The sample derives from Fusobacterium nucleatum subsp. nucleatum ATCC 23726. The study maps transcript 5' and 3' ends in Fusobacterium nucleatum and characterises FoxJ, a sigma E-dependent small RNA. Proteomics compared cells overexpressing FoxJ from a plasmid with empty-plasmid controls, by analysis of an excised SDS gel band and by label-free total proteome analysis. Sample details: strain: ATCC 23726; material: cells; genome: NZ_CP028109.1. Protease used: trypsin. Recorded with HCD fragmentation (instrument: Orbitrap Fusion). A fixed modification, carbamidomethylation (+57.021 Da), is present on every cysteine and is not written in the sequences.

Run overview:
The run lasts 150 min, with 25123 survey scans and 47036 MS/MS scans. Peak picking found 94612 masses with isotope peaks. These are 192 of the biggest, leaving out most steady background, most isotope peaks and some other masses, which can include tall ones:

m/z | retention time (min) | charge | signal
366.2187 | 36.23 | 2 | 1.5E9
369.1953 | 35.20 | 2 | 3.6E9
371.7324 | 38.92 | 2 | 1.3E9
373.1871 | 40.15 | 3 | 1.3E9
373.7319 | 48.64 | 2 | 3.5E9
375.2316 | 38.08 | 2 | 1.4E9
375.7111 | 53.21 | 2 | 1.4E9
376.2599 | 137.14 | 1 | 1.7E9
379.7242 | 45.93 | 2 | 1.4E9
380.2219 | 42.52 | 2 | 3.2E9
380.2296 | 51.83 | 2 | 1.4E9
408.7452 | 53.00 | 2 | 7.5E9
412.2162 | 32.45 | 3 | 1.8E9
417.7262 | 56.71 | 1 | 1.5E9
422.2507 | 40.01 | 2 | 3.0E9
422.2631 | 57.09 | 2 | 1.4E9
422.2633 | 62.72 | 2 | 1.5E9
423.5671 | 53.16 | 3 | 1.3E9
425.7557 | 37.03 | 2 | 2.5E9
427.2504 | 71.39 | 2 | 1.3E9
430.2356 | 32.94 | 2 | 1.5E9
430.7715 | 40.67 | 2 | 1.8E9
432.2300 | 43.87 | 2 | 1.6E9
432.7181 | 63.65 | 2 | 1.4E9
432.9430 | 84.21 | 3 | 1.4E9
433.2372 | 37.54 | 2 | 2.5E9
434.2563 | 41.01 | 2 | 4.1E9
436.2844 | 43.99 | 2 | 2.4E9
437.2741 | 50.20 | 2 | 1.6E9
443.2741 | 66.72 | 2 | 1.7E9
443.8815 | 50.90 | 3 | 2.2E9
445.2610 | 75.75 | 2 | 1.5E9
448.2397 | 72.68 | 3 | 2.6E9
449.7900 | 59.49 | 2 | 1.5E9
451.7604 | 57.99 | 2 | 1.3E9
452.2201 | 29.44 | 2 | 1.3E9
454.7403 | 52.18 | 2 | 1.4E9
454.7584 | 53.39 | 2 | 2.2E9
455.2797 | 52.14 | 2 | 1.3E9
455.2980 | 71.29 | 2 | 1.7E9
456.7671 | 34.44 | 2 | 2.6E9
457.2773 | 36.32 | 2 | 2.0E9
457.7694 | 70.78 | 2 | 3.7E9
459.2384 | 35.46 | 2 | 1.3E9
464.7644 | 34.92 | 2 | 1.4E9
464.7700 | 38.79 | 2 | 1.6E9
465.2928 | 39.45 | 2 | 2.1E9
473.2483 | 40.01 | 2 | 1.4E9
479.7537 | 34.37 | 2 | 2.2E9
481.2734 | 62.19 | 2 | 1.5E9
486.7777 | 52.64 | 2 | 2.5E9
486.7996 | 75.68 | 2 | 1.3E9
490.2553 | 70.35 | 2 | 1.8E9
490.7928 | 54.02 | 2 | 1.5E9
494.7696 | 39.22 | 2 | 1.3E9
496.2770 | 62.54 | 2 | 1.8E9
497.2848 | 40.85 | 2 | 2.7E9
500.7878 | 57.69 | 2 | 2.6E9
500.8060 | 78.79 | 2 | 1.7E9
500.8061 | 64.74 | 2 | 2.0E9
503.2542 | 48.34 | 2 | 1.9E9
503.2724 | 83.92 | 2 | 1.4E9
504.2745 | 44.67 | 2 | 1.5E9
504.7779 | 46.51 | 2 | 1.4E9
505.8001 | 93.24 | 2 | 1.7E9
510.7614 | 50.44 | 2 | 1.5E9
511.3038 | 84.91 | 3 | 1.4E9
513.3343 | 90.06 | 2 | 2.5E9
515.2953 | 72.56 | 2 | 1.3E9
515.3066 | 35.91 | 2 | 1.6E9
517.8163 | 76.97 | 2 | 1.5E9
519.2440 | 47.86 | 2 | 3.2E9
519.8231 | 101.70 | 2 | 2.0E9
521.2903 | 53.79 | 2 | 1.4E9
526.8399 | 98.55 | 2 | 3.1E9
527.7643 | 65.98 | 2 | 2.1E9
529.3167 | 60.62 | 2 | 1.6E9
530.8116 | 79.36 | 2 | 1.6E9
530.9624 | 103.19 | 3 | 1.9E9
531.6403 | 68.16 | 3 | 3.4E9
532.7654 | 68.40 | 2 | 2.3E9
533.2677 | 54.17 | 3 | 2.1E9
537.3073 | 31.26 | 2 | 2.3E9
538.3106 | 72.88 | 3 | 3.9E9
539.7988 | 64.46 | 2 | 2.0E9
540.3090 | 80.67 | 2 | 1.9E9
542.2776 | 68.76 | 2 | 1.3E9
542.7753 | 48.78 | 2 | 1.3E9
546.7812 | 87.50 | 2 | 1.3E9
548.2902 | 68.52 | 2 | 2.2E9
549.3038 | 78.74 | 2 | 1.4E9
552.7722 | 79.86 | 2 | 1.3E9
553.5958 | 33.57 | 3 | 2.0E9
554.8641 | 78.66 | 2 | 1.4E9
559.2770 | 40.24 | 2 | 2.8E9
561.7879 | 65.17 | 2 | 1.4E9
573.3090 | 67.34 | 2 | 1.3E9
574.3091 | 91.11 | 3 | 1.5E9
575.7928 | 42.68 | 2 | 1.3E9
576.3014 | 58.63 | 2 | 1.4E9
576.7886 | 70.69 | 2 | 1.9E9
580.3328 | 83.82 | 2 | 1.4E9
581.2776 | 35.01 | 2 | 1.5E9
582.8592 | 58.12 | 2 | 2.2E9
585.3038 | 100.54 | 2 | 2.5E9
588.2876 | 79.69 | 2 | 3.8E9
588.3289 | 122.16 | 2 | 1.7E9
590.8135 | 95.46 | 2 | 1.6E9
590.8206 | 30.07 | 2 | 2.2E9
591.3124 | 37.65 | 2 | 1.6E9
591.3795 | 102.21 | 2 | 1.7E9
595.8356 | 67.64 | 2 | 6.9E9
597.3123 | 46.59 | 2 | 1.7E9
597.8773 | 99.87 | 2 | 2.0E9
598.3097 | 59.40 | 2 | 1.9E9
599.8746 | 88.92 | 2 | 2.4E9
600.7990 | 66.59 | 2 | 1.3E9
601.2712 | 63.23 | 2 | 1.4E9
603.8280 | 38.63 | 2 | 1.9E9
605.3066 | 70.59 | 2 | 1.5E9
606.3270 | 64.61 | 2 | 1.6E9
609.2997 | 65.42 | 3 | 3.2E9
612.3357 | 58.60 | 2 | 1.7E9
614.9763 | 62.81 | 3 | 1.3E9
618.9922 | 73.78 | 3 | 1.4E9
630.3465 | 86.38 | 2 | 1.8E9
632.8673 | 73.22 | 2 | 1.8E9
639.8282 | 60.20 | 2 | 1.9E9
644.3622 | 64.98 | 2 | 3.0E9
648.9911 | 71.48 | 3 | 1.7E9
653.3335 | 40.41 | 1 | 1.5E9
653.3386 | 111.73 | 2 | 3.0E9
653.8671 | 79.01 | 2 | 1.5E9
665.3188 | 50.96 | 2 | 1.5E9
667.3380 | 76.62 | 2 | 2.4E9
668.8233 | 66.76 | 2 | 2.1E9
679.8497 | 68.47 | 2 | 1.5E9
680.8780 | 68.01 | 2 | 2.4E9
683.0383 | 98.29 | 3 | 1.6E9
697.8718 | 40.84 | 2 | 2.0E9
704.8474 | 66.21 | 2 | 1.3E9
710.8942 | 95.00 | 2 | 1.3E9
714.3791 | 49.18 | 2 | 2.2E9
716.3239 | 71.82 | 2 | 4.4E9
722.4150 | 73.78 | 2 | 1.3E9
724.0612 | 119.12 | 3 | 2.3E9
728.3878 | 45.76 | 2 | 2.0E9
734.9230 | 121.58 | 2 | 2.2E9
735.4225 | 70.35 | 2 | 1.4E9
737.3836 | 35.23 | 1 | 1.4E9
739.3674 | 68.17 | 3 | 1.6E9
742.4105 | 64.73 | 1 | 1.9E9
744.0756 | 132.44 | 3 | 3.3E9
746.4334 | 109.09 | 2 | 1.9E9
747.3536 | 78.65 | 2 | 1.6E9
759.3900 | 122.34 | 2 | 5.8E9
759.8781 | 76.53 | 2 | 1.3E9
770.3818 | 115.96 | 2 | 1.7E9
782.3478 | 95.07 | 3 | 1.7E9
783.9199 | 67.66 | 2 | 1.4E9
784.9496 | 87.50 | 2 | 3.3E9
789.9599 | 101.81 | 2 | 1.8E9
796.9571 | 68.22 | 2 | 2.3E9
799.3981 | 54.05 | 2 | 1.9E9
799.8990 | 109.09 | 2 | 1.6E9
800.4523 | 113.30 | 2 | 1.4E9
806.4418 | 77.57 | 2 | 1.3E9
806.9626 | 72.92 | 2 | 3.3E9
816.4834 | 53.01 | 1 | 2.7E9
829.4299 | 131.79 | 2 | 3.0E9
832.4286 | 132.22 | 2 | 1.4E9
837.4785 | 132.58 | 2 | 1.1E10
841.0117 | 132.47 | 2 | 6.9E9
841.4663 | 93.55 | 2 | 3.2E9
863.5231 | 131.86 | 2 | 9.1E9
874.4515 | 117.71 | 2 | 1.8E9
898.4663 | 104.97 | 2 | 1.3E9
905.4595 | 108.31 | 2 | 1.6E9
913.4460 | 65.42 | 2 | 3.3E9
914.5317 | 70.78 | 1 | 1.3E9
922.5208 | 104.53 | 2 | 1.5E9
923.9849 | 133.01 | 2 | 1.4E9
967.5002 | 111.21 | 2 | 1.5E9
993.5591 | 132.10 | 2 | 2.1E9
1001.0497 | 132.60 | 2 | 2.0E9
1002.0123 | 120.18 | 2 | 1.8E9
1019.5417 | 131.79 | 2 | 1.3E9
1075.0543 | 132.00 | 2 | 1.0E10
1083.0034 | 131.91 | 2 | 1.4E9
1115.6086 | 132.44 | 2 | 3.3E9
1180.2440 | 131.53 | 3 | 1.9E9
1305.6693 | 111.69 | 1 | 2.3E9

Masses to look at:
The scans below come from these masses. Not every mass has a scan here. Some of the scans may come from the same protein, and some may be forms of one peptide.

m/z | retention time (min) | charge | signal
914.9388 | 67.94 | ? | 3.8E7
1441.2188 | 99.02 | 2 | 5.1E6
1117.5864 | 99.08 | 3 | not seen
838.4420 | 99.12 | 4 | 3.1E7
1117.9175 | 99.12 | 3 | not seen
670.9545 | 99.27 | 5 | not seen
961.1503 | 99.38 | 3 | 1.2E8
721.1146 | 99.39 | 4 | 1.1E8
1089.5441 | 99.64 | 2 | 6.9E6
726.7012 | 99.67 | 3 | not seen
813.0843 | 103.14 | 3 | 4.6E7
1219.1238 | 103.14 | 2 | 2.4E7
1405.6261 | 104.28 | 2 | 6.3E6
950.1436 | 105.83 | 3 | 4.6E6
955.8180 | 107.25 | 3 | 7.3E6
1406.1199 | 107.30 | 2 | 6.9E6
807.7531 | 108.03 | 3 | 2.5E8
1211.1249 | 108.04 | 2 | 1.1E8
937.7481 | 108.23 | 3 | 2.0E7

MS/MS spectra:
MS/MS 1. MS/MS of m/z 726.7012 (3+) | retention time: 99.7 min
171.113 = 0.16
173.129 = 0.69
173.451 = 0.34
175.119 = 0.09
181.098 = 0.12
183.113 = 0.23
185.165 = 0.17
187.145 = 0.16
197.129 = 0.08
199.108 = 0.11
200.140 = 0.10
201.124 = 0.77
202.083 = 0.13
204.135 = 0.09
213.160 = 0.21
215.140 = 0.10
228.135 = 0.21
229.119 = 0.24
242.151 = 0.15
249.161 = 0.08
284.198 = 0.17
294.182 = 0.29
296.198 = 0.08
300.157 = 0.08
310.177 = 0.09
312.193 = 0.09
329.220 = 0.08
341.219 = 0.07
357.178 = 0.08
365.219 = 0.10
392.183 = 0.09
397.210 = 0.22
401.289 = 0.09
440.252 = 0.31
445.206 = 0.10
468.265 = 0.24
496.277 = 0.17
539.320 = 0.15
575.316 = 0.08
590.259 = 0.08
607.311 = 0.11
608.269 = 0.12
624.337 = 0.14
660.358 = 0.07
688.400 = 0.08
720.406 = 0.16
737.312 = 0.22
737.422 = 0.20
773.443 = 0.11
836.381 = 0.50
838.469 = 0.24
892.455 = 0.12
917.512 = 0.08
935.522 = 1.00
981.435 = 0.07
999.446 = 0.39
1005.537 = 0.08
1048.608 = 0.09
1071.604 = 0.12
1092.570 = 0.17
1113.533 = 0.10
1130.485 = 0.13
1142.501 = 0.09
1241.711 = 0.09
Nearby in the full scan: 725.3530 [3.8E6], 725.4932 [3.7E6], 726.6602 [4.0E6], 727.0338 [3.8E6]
Suggested sequence: DSNKYEVYMLPTLQVSYK - confident, 99%
Source protein: Major outer membrane protein (HMPREF0397_1003, D5RCR8)
Peak identities: 199.108 is y3^2; 294.182 is int. LPT-H2O; 310.177 is y2; 312.193 is int. LPT; 341.219 is int. LQV; 392.183 is int. YEV; 397.210 is y3; 440.252 is int. PTLQ; 445.206 is b4; 468.265 is y8^2; 496.277 is y4; 539.320 is int. PTLQV; 590.259 is b5-H2O; 607.311 is y5-NH3; 608.269 is b5; 624.337 is y5; 737.312 is b6; 737.422 is y6; 836.381 is b7; 838.469 is y7; 917.512 is y8-H2O; 935.522 is y8; 981.435 is b8-H2O; 999.446 is b8; 1048.608 is y9; 1130.485 is b9

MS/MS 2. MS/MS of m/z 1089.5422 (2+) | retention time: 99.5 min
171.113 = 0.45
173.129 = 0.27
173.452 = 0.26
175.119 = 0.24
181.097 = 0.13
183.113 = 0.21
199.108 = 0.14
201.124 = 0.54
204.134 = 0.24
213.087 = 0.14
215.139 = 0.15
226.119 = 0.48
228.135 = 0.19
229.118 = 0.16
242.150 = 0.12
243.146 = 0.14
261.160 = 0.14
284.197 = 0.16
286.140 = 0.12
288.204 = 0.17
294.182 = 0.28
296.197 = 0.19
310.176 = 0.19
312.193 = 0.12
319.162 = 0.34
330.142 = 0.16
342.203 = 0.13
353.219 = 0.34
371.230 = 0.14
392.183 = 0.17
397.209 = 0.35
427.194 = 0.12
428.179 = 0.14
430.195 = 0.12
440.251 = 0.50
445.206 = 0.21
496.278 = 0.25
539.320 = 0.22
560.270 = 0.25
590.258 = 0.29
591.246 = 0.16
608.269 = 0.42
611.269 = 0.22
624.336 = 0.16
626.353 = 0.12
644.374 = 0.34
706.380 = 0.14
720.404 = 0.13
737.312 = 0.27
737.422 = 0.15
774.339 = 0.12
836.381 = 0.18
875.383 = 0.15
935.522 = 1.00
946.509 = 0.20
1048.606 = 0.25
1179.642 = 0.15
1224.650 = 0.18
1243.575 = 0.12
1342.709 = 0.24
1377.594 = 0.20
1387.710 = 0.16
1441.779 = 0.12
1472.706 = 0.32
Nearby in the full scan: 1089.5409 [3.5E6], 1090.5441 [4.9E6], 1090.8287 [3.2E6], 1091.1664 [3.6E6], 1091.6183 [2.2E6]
The same neutral mass as scan 1, in a different charge state and at about the same time. Shared peaks include scan 1's b7, y2, y3, y4, y5, y6, y8 and y9.
Suggested sequence: DSNKYEVYMLPTLQVSYK - confident, 99%
Source protein: Major outer membrane protein (HMPREF0397_1003, D5RCR8)
Peak identities: 294.182 is int. LPT-H2O; 310.176 is y2; 312.193 is int. LPT; 392.183 is int. YEV; 397.209 is y3; 427.194 is b4-H2O; 428.179 is b4-NH3; 440.251 is int. PTLQ; 445.206 is b4; 496.278 is y4; 539.320 is int. PTLQV; 590.258 is b5-H2O; 591.246 is b5-NH3; 608.269 is b5; 624.336 is y5; 626.353 is int. PTLQVS; 737.312 is b6; 737.422 is y6; 836.381 is b7; 935.522 is y8; 1048.606 is y9; 1179.642 is y10; 1243.575 is b10; 1342.709 is y11; 1441.779 is y12

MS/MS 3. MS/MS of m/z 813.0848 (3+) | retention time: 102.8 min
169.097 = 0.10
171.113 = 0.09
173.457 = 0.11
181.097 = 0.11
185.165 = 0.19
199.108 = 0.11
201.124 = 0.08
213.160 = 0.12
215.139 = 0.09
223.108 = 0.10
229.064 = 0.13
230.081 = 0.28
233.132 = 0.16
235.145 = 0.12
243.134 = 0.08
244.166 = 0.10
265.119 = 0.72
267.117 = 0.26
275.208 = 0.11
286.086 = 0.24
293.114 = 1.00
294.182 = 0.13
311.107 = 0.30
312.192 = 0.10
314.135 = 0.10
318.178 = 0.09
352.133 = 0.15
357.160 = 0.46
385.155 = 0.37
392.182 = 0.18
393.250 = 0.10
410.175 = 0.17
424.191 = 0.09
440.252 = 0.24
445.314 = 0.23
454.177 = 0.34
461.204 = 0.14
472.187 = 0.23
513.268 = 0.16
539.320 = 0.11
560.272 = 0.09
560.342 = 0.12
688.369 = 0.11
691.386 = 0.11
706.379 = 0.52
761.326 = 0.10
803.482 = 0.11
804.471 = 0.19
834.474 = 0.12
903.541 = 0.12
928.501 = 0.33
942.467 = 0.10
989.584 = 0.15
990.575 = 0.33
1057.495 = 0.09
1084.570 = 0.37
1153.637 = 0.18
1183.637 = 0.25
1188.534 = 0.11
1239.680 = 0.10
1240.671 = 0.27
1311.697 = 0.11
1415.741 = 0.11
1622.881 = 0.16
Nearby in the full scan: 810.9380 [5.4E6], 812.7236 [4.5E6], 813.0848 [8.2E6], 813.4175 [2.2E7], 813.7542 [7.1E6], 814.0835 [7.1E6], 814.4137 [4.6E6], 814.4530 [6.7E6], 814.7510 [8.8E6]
Suggested sequence: YEVYM[Oxidation]LPTLQVSYKPTDFVK - probable, 90%
Source protein: Major outer membrane protein (HMPREF0397_1003, D5RCR8)
Peak identities: 265.119 is a2; 293.114 is b2; 294.182 is int. LPT-H2O; 312.192 is int. LPT; 314.135 is int. PTD; 392.182 is b3; 393.250 is y3; 410.175 is int. VYM[Oxidation]; 424.191 is int. YM[Oxidation]L; 440.252 is int. PTLQ; 461.204 is int. PTDF; 539.320 is int. PTLQV; 560.272 is int. PTDFV; 688.369 is y6-H2O; 706.379 is y6; 834.474 is y7; 1084.570 is y9; 1183.637 is y10; 1311.697 is y11; 1622.881 is y14

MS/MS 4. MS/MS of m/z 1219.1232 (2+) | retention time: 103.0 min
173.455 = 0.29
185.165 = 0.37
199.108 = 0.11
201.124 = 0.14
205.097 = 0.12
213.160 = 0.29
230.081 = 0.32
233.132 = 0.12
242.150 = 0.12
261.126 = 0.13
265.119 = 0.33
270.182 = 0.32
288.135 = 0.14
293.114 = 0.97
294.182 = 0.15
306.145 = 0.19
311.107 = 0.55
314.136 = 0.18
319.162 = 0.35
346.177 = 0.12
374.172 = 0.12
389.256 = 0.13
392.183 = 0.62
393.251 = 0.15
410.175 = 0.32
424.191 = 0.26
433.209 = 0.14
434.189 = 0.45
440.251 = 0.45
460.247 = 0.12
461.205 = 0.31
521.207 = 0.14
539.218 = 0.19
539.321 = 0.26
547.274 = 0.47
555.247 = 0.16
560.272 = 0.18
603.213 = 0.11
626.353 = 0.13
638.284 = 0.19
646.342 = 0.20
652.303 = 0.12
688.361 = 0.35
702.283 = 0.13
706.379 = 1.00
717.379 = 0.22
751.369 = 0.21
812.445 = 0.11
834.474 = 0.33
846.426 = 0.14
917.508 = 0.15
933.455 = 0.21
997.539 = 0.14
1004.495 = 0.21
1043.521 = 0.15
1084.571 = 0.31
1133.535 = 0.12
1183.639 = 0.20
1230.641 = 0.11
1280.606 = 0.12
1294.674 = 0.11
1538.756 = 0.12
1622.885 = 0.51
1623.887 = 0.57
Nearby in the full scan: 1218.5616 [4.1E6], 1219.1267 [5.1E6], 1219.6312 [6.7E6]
Same neutral mass as scan 3, in a different charge state and at about the same time. Recurring here: scan 3's b2, b3, y3, y6, y7, y9, y10 and y14.
Suggested sequence: YEVYM[Oxidation]LPTLQVSYKPTDFVK - confident, 99%
Source protein: Major outer membrane protein (HMPREF0397_1003, D5RCR8)
Peak identities: 265.119 is a2; 293.114 is b2; 314.136 is int. PTD; 374.172 is b3-H2O; 392.183 is b3; 393.251 is y3; 410.175 is int. VYM[Oxidation]; 424.191 is int. YM[Oxidation]L; 440.251 is int. PTLQ; 461.205 is int. PTDF; 539.218 is int. EVYM[Oxidation]; 539.321 is int. PTLQV; 555.247 is b4; 560.272 is int. PTDFV; 626.353 is int. PTLQVS; 638.284 is b5-CH4SO; 702.283 is b5; 706.379 is y6; 751.369 is b6-CH4SO; 834.474 is y7; 997.539 is y8; 1084.571 is y9; 1183.639 is y10; 1294.674 is y11-NH3; 1622.885 is y14; 1623.887 is y14 iso1

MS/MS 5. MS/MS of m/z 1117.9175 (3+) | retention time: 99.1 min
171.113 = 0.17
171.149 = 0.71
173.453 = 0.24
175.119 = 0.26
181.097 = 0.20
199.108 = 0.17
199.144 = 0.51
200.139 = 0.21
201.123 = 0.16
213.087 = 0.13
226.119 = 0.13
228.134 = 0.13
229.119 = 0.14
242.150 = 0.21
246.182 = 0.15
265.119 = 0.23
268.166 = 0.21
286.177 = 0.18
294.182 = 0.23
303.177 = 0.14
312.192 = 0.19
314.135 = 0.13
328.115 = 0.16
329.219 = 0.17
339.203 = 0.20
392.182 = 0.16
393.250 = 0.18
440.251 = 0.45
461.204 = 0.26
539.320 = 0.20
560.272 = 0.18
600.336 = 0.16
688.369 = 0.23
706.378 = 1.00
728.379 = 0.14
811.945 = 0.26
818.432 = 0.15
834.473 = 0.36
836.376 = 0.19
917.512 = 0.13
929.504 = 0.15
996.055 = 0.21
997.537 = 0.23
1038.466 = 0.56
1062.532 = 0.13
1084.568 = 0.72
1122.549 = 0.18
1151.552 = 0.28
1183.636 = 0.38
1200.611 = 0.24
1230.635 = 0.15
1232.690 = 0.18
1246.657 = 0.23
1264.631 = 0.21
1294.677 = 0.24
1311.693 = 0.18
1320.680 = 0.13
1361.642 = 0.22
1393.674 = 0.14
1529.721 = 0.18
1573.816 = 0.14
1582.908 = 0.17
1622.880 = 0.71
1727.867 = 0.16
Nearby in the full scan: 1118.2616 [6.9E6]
Suggested sequence: VVSAKDSNKYEVYMLPTLQVSYKPTDFVK picked at isotope +2 - confident, 99%
Source protein: Major outer membrane protein (HMPREF0397_1003, D5RCR8)
Peak identities: 171.113 is int. PT-CO; 171.149 is a2; 181.097 is int. PT-H2O; 199.108 is int. PT; 199.144 is b2; 200.139 is int. AK; 201.123 is int. EV-CO; 228.134 is int. QV; 229.119 is int. EV; 242.150 is int. LQ; 246.182 is y2; 268.166 is b3-H2O; 286.177 is b3; 294.182 is int. LPT-H2O; 312.192 is int. LPT; 314.135 is int. PTD; 339.203 is b4-H2O; 392.182 is int. YEV; 393.250 is y3; 440.251 is int. PTLQ; 461.204 is int. PTDF; 539.320 is int. PTLQV; 560.272 is int. PTDFV; 600.336 is b6; 688.369 is y6-H2O; 706.378 is y6; 811.945 is y14^2; 834.473 is y7; 929.504 is b9; 997.537 is y8; 1084.568 is y9; 1183.636 is y10; 1294.677 is y11-NH3; 1311.693 is y11; 1320.680 is b12; 1622.880 is y14; 1727.867 is b15

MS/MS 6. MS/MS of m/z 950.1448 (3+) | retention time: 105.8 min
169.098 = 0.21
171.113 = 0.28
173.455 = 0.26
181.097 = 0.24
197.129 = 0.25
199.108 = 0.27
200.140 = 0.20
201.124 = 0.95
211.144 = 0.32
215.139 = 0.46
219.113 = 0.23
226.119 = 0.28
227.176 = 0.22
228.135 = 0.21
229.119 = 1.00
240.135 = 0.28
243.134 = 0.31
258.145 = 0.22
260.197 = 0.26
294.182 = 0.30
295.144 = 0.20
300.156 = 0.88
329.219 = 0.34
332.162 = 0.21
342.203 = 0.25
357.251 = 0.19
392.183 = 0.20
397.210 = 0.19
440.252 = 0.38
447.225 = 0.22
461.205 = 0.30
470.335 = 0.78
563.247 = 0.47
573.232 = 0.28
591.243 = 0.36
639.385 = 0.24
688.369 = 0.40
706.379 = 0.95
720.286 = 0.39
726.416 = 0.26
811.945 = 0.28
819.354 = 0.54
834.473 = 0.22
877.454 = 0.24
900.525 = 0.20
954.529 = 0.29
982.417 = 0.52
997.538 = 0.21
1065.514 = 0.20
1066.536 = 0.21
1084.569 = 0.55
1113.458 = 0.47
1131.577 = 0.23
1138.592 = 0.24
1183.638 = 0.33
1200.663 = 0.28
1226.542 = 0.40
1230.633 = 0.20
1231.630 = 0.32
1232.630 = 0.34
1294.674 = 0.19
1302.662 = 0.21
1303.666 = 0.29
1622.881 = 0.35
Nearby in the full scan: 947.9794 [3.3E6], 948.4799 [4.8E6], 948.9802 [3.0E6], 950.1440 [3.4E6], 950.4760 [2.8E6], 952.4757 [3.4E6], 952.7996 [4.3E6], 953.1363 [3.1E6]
Against scan 3, this peptide measures about 411.18 Da heavier. Shared peaks include scan 3's y6, y7, y9, y10 and y14.
Suggested sequence: DSN[Ammonia-loss]KYEVYMLPTLQVSYKPTDFVK - likely, 70%
Source protein: Major outer membrane protein (HMPREF0397_1003, D5RCR8), if the peptide is right
Peak identities: 197.129 is y3^2; 392.183 is int. YEV; 440.252 is int. PTLQ; 461.205 is int. PTDF; 563.247 is a5; 573.232 is b5-H2O; 591.243 is b5; 688.369 is y6-H2O; 706.379 is y6; 720.286 is b6; 811.945 is y14^2; 819.354 is b7; 834.473 is y7; 982.417 is b8; 997.538 is y8; 1084.569 is y9; 1113.458 is b9; 1183.638 is y10; 1226.542 is b10; 1294.674 is y11-NH3; 1622.881 is y14

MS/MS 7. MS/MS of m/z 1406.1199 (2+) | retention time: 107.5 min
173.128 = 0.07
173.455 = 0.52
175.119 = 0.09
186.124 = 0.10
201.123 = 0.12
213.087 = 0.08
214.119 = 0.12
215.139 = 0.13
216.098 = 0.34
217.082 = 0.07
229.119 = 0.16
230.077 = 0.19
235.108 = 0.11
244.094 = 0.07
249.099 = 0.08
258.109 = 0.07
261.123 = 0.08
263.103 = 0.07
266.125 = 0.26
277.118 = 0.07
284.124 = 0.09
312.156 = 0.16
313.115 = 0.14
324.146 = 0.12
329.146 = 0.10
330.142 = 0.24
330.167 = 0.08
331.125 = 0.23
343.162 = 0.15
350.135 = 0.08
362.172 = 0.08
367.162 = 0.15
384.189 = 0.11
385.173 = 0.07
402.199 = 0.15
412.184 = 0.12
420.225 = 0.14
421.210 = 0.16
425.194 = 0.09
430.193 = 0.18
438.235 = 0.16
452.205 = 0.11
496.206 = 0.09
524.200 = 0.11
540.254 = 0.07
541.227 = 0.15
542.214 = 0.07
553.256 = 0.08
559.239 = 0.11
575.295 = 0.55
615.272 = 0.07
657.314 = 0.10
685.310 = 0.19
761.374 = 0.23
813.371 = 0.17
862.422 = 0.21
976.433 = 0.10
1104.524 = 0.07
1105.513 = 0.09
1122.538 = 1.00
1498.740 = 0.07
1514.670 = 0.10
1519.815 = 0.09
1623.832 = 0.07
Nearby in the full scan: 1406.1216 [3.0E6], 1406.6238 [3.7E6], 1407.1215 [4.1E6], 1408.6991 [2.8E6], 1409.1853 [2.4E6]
Suggested sequence: TNN[Deamidated]VELSFDFEGGYDPYTWHQYK - possible, 60%; or TN[Deamidated]NVELSFDFEGGYDPYTWHQYK - unlikely, 30%
Source protein: Major outer membrane protein (HMPREF0397_1003, D5RCR8)
Peak identities (best match): 173.128 is int. LS-CO; 201.123 is int. LS; 213.087 is int. DP; 216.098 is b2; 229.119 is int. VE; 230.077 is int. NN[Deamidated]; 235.108 is int. SF; 244.094 is int. EGG; 261.123 is int. PY; 263.103 is int. FD; 266.125 is int. HQ; 277.118 is int. FE; 312.156 is int. ELS-H2O; 313.115 is b3-H2O; 324.146 is int. WH; 329.146 is int. NN[Deamidated]V; 330.167 is int. ELS; 331.125 is b3; 350.135 is int. SFD; 362.172 is int. PYT; 402.199 is a4; 412.184 is b4-H2O; 420.225 is y3-H2O; 421.210 is y3-NH3; 425.194 is int. TWH; 430.193 is b4; 438.235 is y3; 452.205 is int. WHQ; 541.227 is b5-H2O; 542.214 is b5-NH3; 553.256 is int. TWHQ; 559.239 is b5; 575.295 is y4; 615.272 is int. WHQY; 685.310 is int. PYTWH; 761.374 is y5; 813.371 is int. PYTWHQ; 862.422 is y6; 1104.524 is y8-H2O; 1105.513 is y8-NH3; 1122.538 is y8; 1514.670 is y12

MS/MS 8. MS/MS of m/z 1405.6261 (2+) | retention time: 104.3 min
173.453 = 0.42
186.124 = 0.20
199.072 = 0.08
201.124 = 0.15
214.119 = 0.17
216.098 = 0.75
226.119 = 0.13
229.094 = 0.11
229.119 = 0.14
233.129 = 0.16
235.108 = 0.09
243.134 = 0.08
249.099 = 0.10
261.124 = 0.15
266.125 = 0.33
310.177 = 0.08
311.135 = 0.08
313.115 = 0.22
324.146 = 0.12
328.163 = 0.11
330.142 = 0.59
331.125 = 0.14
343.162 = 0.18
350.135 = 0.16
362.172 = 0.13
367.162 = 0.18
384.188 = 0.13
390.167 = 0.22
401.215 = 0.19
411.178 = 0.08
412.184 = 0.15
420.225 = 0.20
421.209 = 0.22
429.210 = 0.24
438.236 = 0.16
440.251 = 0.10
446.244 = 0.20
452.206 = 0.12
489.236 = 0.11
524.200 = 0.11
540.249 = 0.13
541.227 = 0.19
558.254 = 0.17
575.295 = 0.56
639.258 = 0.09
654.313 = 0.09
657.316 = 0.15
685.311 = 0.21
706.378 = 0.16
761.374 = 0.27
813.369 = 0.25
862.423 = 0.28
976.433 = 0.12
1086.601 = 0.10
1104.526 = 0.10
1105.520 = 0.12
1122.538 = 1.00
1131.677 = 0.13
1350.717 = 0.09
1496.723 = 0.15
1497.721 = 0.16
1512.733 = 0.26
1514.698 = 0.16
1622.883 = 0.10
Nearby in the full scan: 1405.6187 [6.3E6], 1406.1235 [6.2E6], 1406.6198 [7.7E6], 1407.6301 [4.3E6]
Suggested sequence: TNNVELSFDFEGGYDPYTWHQYK - confident, 99%
Source protein: Major outer membrane protein (HMPREF0397_1003, D5RCR8)
Peak identities: 186.124 is int. NV-CO; 199.072 is b2-NH3; 201.124 is int. LS; 214.119 is int. NV; 216.098 is b2; 229.094 is int. NN; 229.119 is int. VE; 233.129 is int. PY-CO; 235.108 is int. SF; 243.134 is int. EL; 261.124 is int. PY; 266.125 is int. HQ; 310.177 is y2; 313.115 is b3-NH3; 324.146 is int. WH; 328.163 is int. NNV; 330.142 is b3; 343.162 is int. NVE; 350.135 is int. SFD; 362.172 is int. PYT; 401.215 is a4; 412.184 is b4-NH3; 420.225 is y3-H2O; 421.209 is y3-NH3; 429.210 is b4; 438.236 is y3; 452.206 is int. WHQ; 541.227 is b5-NH3; 558.254 is b5; 575.295 is y4; 654.313 is b6-NH3; 685.311 is int. PYTWH; 761.374 is y5; 813.369 is int. PYTWHQ; 862.423 is y6; 1104.526 is y8-H2O; 1105.520 is y8-NH3; 1122.538 is y8

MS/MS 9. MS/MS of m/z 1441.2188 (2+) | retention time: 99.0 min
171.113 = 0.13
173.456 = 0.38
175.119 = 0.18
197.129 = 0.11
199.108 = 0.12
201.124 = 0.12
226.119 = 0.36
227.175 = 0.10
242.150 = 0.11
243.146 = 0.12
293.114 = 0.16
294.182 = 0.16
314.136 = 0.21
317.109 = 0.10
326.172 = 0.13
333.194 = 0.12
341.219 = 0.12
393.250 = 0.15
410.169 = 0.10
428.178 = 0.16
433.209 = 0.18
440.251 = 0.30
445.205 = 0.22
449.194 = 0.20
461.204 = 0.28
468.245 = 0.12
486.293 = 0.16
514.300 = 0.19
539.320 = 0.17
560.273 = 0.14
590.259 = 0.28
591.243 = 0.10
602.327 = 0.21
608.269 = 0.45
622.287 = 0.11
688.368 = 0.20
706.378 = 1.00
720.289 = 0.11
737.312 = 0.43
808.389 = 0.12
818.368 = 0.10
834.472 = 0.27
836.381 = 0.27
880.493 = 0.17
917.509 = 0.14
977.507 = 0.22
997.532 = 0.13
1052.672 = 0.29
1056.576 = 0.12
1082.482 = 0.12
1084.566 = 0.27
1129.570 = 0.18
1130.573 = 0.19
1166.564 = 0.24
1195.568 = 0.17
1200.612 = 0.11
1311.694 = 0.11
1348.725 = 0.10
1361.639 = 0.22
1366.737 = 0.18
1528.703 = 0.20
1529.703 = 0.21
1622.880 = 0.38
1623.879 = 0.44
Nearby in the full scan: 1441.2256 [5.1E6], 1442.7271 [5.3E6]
Compared with scan 3, the neutral mass is about 444.19 Da heavier. The peaks in common include scan 3's y3, y6, y7, y9, y11 and y14. Moved by the same mass: scan 3's b2 to 737.312 (b6 here), b3 to 836.381 (b7 here).
Suggested sequence: DSNKYEVYM[Oxidation]LPTLQVSYKPTDFVK - confident, 99%
Source protein: Major outer membrane protein (HMPREF0397_1003, D5RCR8)
Peak identities: 314.136 is int. PTD; 317.109 is b3; 341.219 is int. LQV; 393.250 is y3; 428.178 is b4-NH3; 440.251 is int. PTLQ; 445.205 is b4; 461.204 is int. PTDF; 539.320 is int. PTLQV; 560.273 is int. PTDFV; 590.259 is b5-H2O; 591.243 is b5-NH3; 608.269 is b5; 688.368 is y6-H2O; 706.378 is y6; 720.289 is b6-NH3; 737.312 is b6; 808.389 is a7; 818.368 is b7-H2O; 834.472 is y7; 836.381 is b7; 997.532 is y8; 1082.482 is b9-CH4SO; 1084.566 is y9; 1195.568 is b10-CH4SO; 1311.694 is y11; 1622.880 is y14; 1623.879 is y14 iso1

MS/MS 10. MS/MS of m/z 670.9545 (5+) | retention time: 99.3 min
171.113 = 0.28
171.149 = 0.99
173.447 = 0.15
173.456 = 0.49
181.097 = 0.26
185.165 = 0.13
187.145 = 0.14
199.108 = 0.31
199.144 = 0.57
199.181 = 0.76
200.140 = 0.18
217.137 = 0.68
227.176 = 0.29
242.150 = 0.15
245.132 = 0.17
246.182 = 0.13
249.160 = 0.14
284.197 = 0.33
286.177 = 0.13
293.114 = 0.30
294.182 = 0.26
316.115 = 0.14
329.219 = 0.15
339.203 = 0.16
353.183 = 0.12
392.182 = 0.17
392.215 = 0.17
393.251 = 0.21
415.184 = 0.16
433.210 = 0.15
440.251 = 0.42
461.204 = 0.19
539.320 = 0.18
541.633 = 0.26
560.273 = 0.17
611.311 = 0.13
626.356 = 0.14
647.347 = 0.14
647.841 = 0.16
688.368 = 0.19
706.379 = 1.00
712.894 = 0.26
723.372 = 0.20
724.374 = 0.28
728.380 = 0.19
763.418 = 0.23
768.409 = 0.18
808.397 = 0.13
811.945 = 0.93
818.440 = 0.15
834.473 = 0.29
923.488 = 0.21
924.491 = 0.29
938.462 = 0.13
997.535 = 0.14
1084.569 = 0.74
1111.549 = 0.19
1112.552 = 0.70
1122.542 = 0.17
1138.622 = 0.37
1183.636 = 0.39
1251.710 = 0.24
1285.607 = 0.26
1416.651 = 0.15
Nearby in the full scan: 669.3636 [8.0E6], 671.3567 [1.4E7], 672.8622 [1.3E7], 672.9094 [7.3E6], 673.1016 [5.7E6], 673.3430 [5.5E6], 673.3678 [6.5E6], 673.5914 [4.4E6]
Suggested sequence: VVSAKDSNKYEVYMLPTLQVSYKPTDFVK picked at isotope +1 - probable, 90%
Source protein: Major outer membrane protein (HMPREF0397_1003, D5RCR8)
Peak identities: 171.149 is a2; 199.144 is b2; 246.182 is y2; 286.177 is b3; 339.203 is b4-H2O; 392.182 is int. YEV; 393.251 is y3; 440.251 is int. PTLQ; 461.204 is int. PTDF; 539.320 is int. PTLQV; 541.633 is y14^3; 560.273 is int. PTDFV; 611.311 is b11^2; 626.356 is int. PTLQVS; 647.347 is y11-H2O^2; 647.841 is y11-NH3^2; 688.368 is y6-H2O; 706.379 is y6; 712.894 is y12^2; 763.418 is y13^2; 811.945 is y14^2; 834.473 is y7; 997.535 is y8; 1084.569 is y9; 1183.636 is y10

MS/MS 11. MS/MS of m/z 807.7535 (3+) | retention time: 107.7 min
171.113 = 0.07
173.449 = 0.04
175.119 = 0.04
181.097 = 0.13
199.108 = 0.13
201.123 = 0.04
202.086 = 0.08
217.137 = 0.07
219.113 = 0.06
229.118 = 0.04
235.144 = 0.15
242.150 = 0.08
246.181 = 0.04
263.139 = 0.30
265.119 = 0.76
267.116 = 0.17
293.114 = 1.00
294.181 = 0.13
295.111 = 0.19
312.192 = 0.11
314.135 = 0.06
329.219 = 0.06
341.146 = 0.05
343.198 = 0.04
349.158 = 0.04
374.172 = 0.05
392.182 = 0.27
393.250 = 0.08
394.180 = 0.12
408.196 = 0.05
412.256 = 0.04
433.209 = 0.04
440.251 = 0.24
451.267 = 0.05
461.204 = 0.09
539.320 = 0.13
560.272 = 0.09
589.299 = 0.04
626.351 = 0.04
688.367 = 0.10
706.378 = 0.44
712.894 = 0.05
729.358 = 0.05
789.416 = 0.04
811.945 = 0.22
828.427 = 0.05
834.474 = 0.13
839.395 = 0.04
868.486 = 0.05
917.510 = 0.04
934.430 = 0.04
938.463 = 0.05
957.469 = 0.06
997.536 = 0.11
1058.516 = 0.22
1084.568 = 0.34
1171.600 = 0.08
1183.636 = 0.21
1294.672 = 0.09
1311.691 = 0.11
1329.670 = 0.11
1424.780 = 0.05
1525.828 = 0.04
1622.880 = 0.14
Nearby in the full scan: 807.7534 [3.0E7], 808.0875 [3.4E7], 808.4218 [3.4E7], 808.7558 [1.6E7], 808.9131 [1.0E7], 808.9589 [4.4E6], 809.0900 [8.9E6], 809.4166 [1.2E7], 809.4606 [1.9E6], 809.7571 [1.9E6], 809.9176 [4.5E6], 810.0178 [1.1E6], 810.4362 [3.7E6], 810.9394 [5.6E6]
Compared with scan 4, the neutral mass is about 15.99 Da lighter. The peaks in common include that scan's b3, y3, y6, y7, y8, y9, y10 and y14.
Suggested sequence: YEVYMLPTLQVSYKPTDFVK - confident, 99%
Source protein: Major outer membrane protein (HMPREF0397_1003, D5RCR8)
Peak identities: 171.113 is int. PT-CO; 181.097 is int. PT-H2O; 199.108 is int. PT; 201.123 is int. EV-CO; 229.118 is int. EV; 235.144 is int. VY-CO; 242.150 is int. LQ; 246.181 is y2; 263.139 is int. VY; 265.119 is a2; 267.116 is int. YM-CO; 293.114 is b2; 294.181 is int. LPT-H2O; 295.111 is int. YM; 312.192 is int. LPT; 314.135 is int. PTD; 343.198 is int. TLQ; 374.172 is b3-H2O; 392.182 is b3; 393.250 is y3; 394.180 is int. VYM; 408.196 is int. YML; 440.251 is int. PTLQ; 461.204 is int. PTDF; 539.320 is int. PTLQV; 560.272 is int. PTDFV; 626.351 is int. PTLQVS; 688.367 is y6-H2O; 706.378 is y6; 712.894 is y12^2; 811.945 is y14^2; 834.474 is y7; 868.486 is y15^2; 997.536 is y8; 1084.568 is y9; 1183.636 is y10; 1294.672 is y11-NH3; 1311.691 is y11; 1424.780 is y12; 1525.828 is y13; 1622.880 is y14

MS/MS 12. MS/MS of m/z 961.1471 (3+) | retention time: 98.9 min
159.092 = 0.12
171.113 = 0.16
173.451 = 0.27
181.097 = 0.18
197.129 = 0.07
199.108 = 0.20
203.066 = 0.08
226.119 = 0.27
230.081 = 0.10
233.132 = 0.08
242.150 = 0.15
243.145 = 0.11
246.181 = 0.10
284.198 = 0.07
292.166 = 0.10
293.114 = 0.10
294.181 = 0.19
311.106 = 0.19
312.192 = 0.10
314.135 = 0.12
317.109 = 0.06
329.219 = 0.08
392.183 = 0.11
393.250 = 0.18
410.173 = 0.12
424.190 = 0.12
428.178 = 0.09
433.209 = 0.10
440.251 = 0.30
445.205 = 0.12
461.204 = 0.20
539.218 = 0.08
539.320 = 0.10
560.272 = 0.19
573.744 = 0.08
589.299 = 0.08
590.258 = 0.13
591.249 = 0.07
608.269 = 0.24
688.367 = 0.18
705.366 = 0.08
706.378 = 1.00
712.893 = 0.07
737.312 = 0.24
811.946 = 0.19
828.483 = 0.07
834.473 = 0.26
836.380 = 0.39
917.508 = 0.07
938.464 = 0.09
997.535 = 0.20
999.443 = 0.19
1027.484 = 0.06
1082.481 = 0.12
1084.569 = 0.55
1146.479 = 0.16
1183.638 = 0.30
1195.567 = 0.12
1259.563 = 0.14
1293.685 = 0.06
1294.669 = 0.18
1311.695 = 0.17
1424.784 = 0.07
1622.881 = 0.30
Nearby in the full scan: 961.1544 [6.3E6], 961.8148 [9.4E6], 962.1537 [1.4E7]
Same neutral mass as scan 9, in a different charge state and at about the same time. The peaks in common include that scan's b7, y3, y6, y7, y8, y9, y11 and y14.
Suggested sequence: DSNKYEVYM[Oxidation]LPTLQVSYKPTDFVK - confident, 99%
Source protein: Major outer membrane protein (HMPREF0397_1003, D5RCR8)
Peak identities: 171.113 is int. PT-CO; 181.097 is int. PT-H2O; 197.129 is y3^2; 199.108 is int. PT; 203.066 is b2; 242.150 is int. LQ; 243.145 is int. NK; 246.181 is y2; 292.166 is int. KY; 293.114 is int. YE; 294.181 is int. LPT-H2O; 311.106 is int. YM[Oxidation]; 312.192 is int. LPT; 314.135 is int. PTD; 317.109 is b3; 392.183 is int. YEV; 393.250 is y3; 410.173 is int. VYM[Oxidation]; 424.190 is int. YM[Oxidation]L; 428.178 is b4-NH3; 440.251 is int. PTLQ; 445.205 is b4; 461.204 is int. PTDF; 539.218 is int. EVYM[Oxidation]; 539.320 is int. PTLQV; 560.272 is int. PTDFV; 573.744 is b9^2; 590.258 is b5-H2O; 608.269 is b5; 688.367 is y6-H2O; 706.378 is y6; 712.893 is y12^2; 737.312 is b6; 811.946 is y14^2; 834.473 is y7; 836.380 is b7; 997.535 is y8; 999.443 is b8; 1082.481 is b9-CH4SO; 1084.569 is y9; 1146.479 is b9; 1183.638 is y10; 1195.567 is b10-CH4SO; 1259.563 is b10; 1293.685 is y11-H2O; 1294.669 is y11-NH3; 1311.695 is y11; 1424.784 is y12; 1622.881 is y14

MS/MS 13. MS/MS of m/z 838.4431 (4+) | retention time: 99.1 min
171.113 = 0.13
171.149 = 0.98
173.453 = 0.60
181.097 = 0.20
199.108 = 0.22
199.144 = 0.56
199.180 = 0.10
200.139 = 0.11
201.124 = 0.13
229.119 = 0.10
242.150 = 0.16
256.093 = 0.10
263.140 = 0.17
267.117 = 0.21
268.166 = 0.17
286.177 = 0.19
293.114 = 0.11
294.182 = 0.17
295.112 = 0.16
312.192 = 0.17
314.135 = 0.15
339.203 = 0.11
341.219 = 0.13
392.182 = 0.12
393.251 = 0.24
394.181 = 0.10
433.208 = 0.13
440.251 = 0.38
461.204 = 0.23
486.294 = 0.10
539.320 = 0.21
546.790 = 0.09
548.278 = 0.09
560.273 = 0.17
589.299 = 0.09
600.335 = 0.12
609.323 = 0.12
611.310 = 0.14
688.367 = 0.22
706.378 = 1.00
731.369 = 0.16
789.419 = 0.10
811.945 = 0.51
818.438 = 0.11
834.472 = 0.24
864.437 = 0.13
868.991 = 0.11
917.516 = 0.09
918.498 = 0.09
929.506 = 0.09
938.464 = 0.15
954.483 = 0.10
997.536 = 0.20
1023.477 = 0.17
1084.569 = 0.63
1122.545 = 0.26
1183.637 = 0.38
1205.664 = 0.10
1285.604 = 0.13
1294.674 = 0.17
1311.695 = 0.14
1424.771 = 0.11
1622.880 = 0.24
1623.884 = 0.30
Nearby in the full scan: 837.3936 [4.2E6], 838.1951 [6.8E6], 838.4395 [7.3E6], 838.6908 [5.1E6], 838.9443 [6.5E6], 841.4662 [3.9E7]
Suggested sequence: VVSAKDSNKYEVYMLPTLQVSYKPTDFVK picked at isotope +1 - confident, 99%
Source protein: Major outer membrane protein (HMPREF0397_1003, D5RCR8)
Peak identities: 171.113 is int. PT-CO; 171.149 is a2; 181.097 is int. PT-H2O; 199.108 is int. PT; 199.144 is b2; 200.139 is int. AK; 201.124 is int. EV-CO; 229.119 is int. EV; 242.150 is int. LQ; 263.140 is int. VY; 267.117 is int. YM-CO; 268.166 is b3-H2O; 286.177 is b3; 293.114 is int. YE; 294.182 is int. LPT-H2O; 295.112 is int. YM; 312.192 is int. LPT; 314.135 is int. PTD; 339.203 is b4-H2O; 341.219 is int. LQV; 392.182 is int. YEV; 393.251 is y3; 394.181 is int. VYM; 440.251 is int. PTLQ; 461.204 is int. PTDF; 539.320 is int. PTLQV; 546.790 is b10^2; 560.273 is int. PTDFV; 600.335 is b6; 609.323 is y5; 611.310 is b11^2; 688.367 is y6-H2O; 706.378 is y6; 811.945 is y14^2; 834.472 is y7; 864.437 is b15^2; 929.506 is b9; 954.483 is b17-H2O^2; 997.536 is y8; 1084.569 is y9; 1183.637 is y10; 1294.674 is y11-NH3; 1311.695 is y11; 1424.771 is y12; 1622.880 is y14; 1623.884 is y14 iso1

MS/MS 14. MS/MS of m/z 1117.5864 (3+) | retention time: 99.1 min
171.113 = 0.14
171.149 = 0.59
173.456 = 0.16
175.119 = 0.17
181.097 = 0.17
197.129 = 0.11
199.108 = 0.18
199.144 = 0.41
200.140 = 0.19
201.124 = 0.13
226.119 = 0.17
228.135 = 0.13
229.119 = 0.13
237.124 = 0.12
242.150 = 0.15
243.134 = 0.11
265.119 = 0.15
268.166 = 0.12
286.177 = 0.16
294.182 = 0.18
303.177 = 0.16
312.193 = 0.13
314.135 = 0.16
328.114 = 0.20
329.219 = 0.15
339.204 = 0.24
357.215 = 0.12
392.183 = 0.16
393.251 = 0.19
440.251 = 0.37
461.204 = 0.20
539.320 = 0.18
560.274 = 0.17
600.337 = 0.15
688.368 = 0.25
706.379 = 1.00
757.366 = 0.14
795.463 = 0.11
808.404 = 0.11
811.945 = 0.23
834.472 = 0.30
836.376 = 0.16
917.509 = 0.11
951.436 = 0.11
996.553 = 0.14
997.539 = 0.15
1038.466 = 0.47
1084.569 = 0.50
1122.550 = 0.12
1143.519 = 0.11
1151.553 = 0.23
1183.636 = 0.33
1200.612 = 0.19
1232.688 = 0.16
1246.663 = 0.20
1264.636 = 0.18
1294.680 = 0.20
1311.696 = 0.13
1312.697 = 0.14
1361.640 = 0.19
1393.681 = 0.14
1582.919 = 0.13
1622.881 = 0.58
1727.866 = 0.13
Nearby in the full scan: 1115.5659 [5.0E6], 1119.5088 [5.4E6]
Suggested sequence: VVSAKDSNKYEVYMLPTLQVSYKPTDFVK picked at isotope +1 - probable, 90%
Source protein: Major outer membrane protein (HMPREF0397_1003, D5RCR8)
Peak identities: 171.113 is int. PT-CO; 171.149 is a2; 181.097 is int. PT-H2O; 197.129 is y3^2; 199.108 is int. PT; 199.144 is b2; 200.140 is int. AK; 201.124 is int. EV-CO; 228.135 is int. QV; 229.119 is int. EV; 242.150 is int. LQ; 268.166 is b3-H2O; 286.177 is b3; 294.182 is int. LPT-H2O; 312.193 is int. LPT; 314.135 is int. PTD; 329.219 is a4; 339.204 is b4-H2O; 357.215 is b4; 392.183 is int. YEV; 393.251 is y3; 440.251 is int. PTLQ; 461.204 is int. PTDF; 539.320 is int. PTLQV; 560.274 is int. PTDFV; 600.337 is b6; 688.368 is y6-H2O; 706.379 is y6; 811.945 is y14^2; 834.472 is y7; 997.539 is y8; 1084.569 is y9; 1183.636 is y10; 1294.680 is y11-NH3; 1311.696 is y11; 1312.697 is y11 iso1; 1622.881 is y14; 1727.866 is b15

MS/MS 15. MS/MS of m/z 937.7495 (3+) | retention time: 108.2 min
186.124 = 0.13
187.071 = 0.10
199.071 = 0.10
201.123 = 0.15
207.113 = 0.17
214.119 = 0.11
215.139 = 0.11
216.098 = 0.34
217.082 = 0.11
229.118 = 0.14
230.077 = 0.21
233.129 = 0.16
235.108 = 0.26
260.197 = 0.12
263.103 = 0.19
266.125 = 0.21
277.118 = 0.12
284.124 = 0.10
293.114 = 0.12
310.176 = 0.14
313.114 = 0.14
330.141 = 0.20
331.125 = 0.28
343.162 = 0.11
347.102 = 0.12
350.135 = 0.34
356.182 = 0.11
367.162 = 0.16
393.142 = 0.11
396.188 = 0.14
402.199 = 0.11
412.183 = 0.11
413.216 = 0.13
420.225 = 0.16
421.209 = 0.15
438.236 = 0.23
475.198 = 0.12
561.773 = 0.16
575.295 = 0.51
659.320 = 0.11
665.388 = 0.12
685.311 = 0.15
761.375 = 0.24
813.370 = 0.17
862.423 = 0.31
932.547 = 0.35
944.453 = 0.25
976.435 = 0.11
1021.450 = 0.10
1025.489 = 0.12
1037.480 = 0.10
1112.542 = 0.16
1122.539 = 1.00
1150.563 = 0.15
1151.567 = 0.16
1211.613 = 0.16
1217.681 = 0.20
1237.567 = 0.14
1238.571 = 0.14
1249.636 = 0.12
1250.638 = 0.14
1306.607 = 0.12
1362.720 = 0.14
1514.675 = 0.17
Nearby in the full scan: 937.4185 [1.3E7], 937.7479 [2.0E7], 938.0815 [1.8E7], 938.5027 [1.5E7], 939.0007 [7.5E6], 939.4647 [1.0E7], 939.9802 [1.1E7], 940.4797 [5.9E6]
Suggested sequence: TNN[Deamidated]VELSFDFEGGYDPYTWHQYK - possible, 40%; or TN[Deamidated]NVELSFDFEGGYDPYTWHQYK - unlikely, 30%; or TNNVELSFDFEGGYDPYTWHQYK picked at isotope +1 - unlikely, 25%
Source protein: Major outer membrane protein (HMPREF0397_1003, D5RCR8)
Peak identities (best match): 199.071 is b2-NH3; 216.098 is b2; 310.176 is y2; 313.114 is b3-H2O; 331.125 is b3; 350.135 is int. SFD; 393.142 is int. GGYD; 412.183 is b4-H2O; 420.225 is y3-H2O; 421.209 is y3-NH3; 438.236 is y3; 561.773 is y8^2; 575.295 is y4; 685.311 is int. PYTWH; 761.375 is y5; 813.370 is int. PYTWHQ; 862.423 is y6; 1021.450 is b9; 1025.489 is y7; 1122.539 is y8; 1237.567 is y9; 1238.571 is y9 iso1; 1514.675 is y12

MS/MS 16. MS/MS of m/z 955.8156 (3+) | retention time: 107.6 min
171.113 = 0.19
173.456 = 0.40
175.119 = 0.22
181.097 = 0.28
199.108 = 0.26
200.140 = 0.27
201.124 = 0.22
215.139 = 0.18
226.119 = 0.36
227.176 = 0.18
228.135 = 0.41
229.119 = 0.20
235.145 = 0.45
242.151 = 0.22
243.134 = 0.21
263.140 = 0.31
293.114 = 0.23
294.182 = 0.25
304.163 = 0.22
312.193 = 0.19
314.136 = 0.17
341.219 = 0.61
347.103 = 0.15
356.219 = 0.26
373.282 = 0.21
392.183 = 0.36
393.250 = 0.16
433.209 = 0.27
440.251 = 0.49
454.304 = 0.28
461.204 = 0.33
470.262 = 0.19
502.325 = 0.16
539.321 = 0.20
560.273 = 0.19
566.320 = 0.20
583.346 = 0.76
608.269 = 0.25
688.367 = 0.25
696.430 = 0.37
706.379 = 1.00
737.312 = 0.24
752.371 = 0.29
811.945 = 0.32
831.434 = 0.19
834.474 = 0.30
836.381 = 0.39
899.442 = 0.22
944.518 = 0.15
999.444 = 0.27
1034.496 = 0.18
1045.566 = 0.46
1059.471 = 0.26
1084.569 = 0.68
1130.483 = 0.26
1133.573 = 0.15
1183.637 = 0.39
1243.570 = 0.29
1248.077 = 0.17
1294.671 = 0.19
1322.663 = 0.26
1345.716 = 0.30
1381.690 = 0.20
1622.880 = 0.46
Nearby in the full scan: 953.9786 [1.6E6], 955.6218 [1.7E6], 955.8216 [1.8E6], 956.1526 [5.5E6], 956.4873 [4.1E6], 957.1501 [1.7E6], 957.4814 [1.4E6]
Relative to scan 12, this peptide measures about 15.99 Da lighter. Recurring here: that scan's b8, y3, y6, y7, y9, y10, y14 and y14^2. Moved by the same mass: scan 12's b9 to 1130.483, b10 to 1243.570.
Suggested sequence: DSNKYEVYMLPTLQVSYKPTDFVK - probable, 90%
Source protein: Major outer membrane protein (HMPREF0397_1003, D5RCR8)
Peak identities: 294.182 is int. LPT-H2O; 312.193 is int. LPT; 314.136 is int. PTD; 341.219 is int. LQV; 392.183 is int. YEV; 393.250 is y3; 440.251 is int. PTLQ; 461.204 is int. PTDF; 539.321 is int. PTLQV; 560.273 is int. PTDFV; 608.269 is b5; 688.367 is y6-H2O; 706.379 is y6; 737.312 is b6; 811.945 is y14^2; 834.474 is y7; 836.381 is b7; 999.444 is b8; 1084.569 is y9; 1130.483 is b9; 1183.637 is y10; 1243.570 is b10; 1294.671 is y11-NH3; 1622.880 is y14

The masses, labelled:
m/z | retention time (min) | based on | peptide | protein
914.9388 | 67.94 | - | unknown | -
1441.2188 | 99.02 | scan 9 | DSNKYEVYM[Oxidation]LPTLQVSYKPTDFVK | Major outer membrane protein (D5RCR8)
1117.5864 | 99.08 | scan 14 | VVSAKDSNKYEVYMLPTLQVSYKPTDFVK picked at isotope +1 | Major outer membrane protein (D5RCR8)
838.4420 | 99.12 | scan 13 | VVSAKDSNKYEVYMLPTLQVSYKPTDFVK picked at isotope +1 | Major outer membrane protein (D5RCR8)
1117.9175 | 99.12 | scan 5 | VVSAKDSNKYEVYMLPTLQVSYKPTDFVK picked at isotope +2 | Major outer membrane protein (D5RCR8)
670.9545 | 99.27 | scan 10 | VVSAKDSNKYEVYMLPTLQVSYKPTDFVK picked at isotope +1 | Major outer membrane protein (D5RCR8)
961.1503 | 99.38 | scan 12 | DSNKYEVYM[Oxidation]LPTLQVSYKPTDFVK | Major outer membrane protein (D5RCR8)
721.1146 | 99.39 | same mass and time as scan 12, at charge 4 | DSNKYEVYM[Oxidation]LPTLQVSYKPTDFVK | Major outer membrane protein (D5RCR8)
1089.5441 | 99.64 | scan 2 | DSNKYEVYMLPTLQVSYK | Major outer membrane protein (D5RCR8)
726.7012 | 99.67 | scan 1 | DSNKYEVYMLPTLQVSYK | Major outer membrane protein (D5RCR8)
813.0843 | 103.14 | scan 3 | YEVYM[Oxidation]LPTLQVSYKPTDFVK | Major outer membrane protein (D5RCR8)
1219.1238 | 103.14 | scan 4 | YEVYM[Oxidation]LPTLQVSYKPTDFVK | Major outer membrane protein (D5RCR8)
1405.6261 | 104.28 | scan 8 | TNNVELSFDFEGGYDPYTWHQYK | Major outer membrane protein (D5RCR8)
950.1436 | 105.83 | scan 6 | DSN[Ammonia-loss]KYEVYMLPTLQVSYKPTDFVK (uncertain) | Major outer membrane protein (D5RCR8), if the peptide is right
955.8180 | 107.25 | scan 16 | DSNKYEVYMLPTLQVSYKPTDFVK | Major outer membrane protein (D5RCR8)
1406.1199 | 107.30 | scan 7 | TNN[Deamidated]VELSFDFEGGYDPYTWHQYK (site uncertain) | Major outer membrane protein (D5RCR8)
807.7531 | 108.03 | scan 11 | YEVYMLPTLQVSYKPTDFVK | Major outer membrane protein (D5RCR8)
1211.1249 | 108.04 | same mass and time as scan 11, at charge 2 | YEVYMLPTLQVSYKPTDFVK | Major outer membrane protein (D5RCR8)
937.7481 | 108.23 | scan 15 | TNN[Deamidated]VELSFDFEGGYDPYTWHQYK (modification uncertain) | Major outer membrane protein (D5RCR8)

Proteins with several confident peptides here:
- Scans 1, 2, 3, 4, 5, 7, 8, 9, 10, 11, 12, 13, 14, 15 and 16: 5 peptides of Major outer membrane protein (HMPREF0397_1003, D5RCR8). These scans cover residues 280-331 of its 368 residues. Scan 6 may belong here too.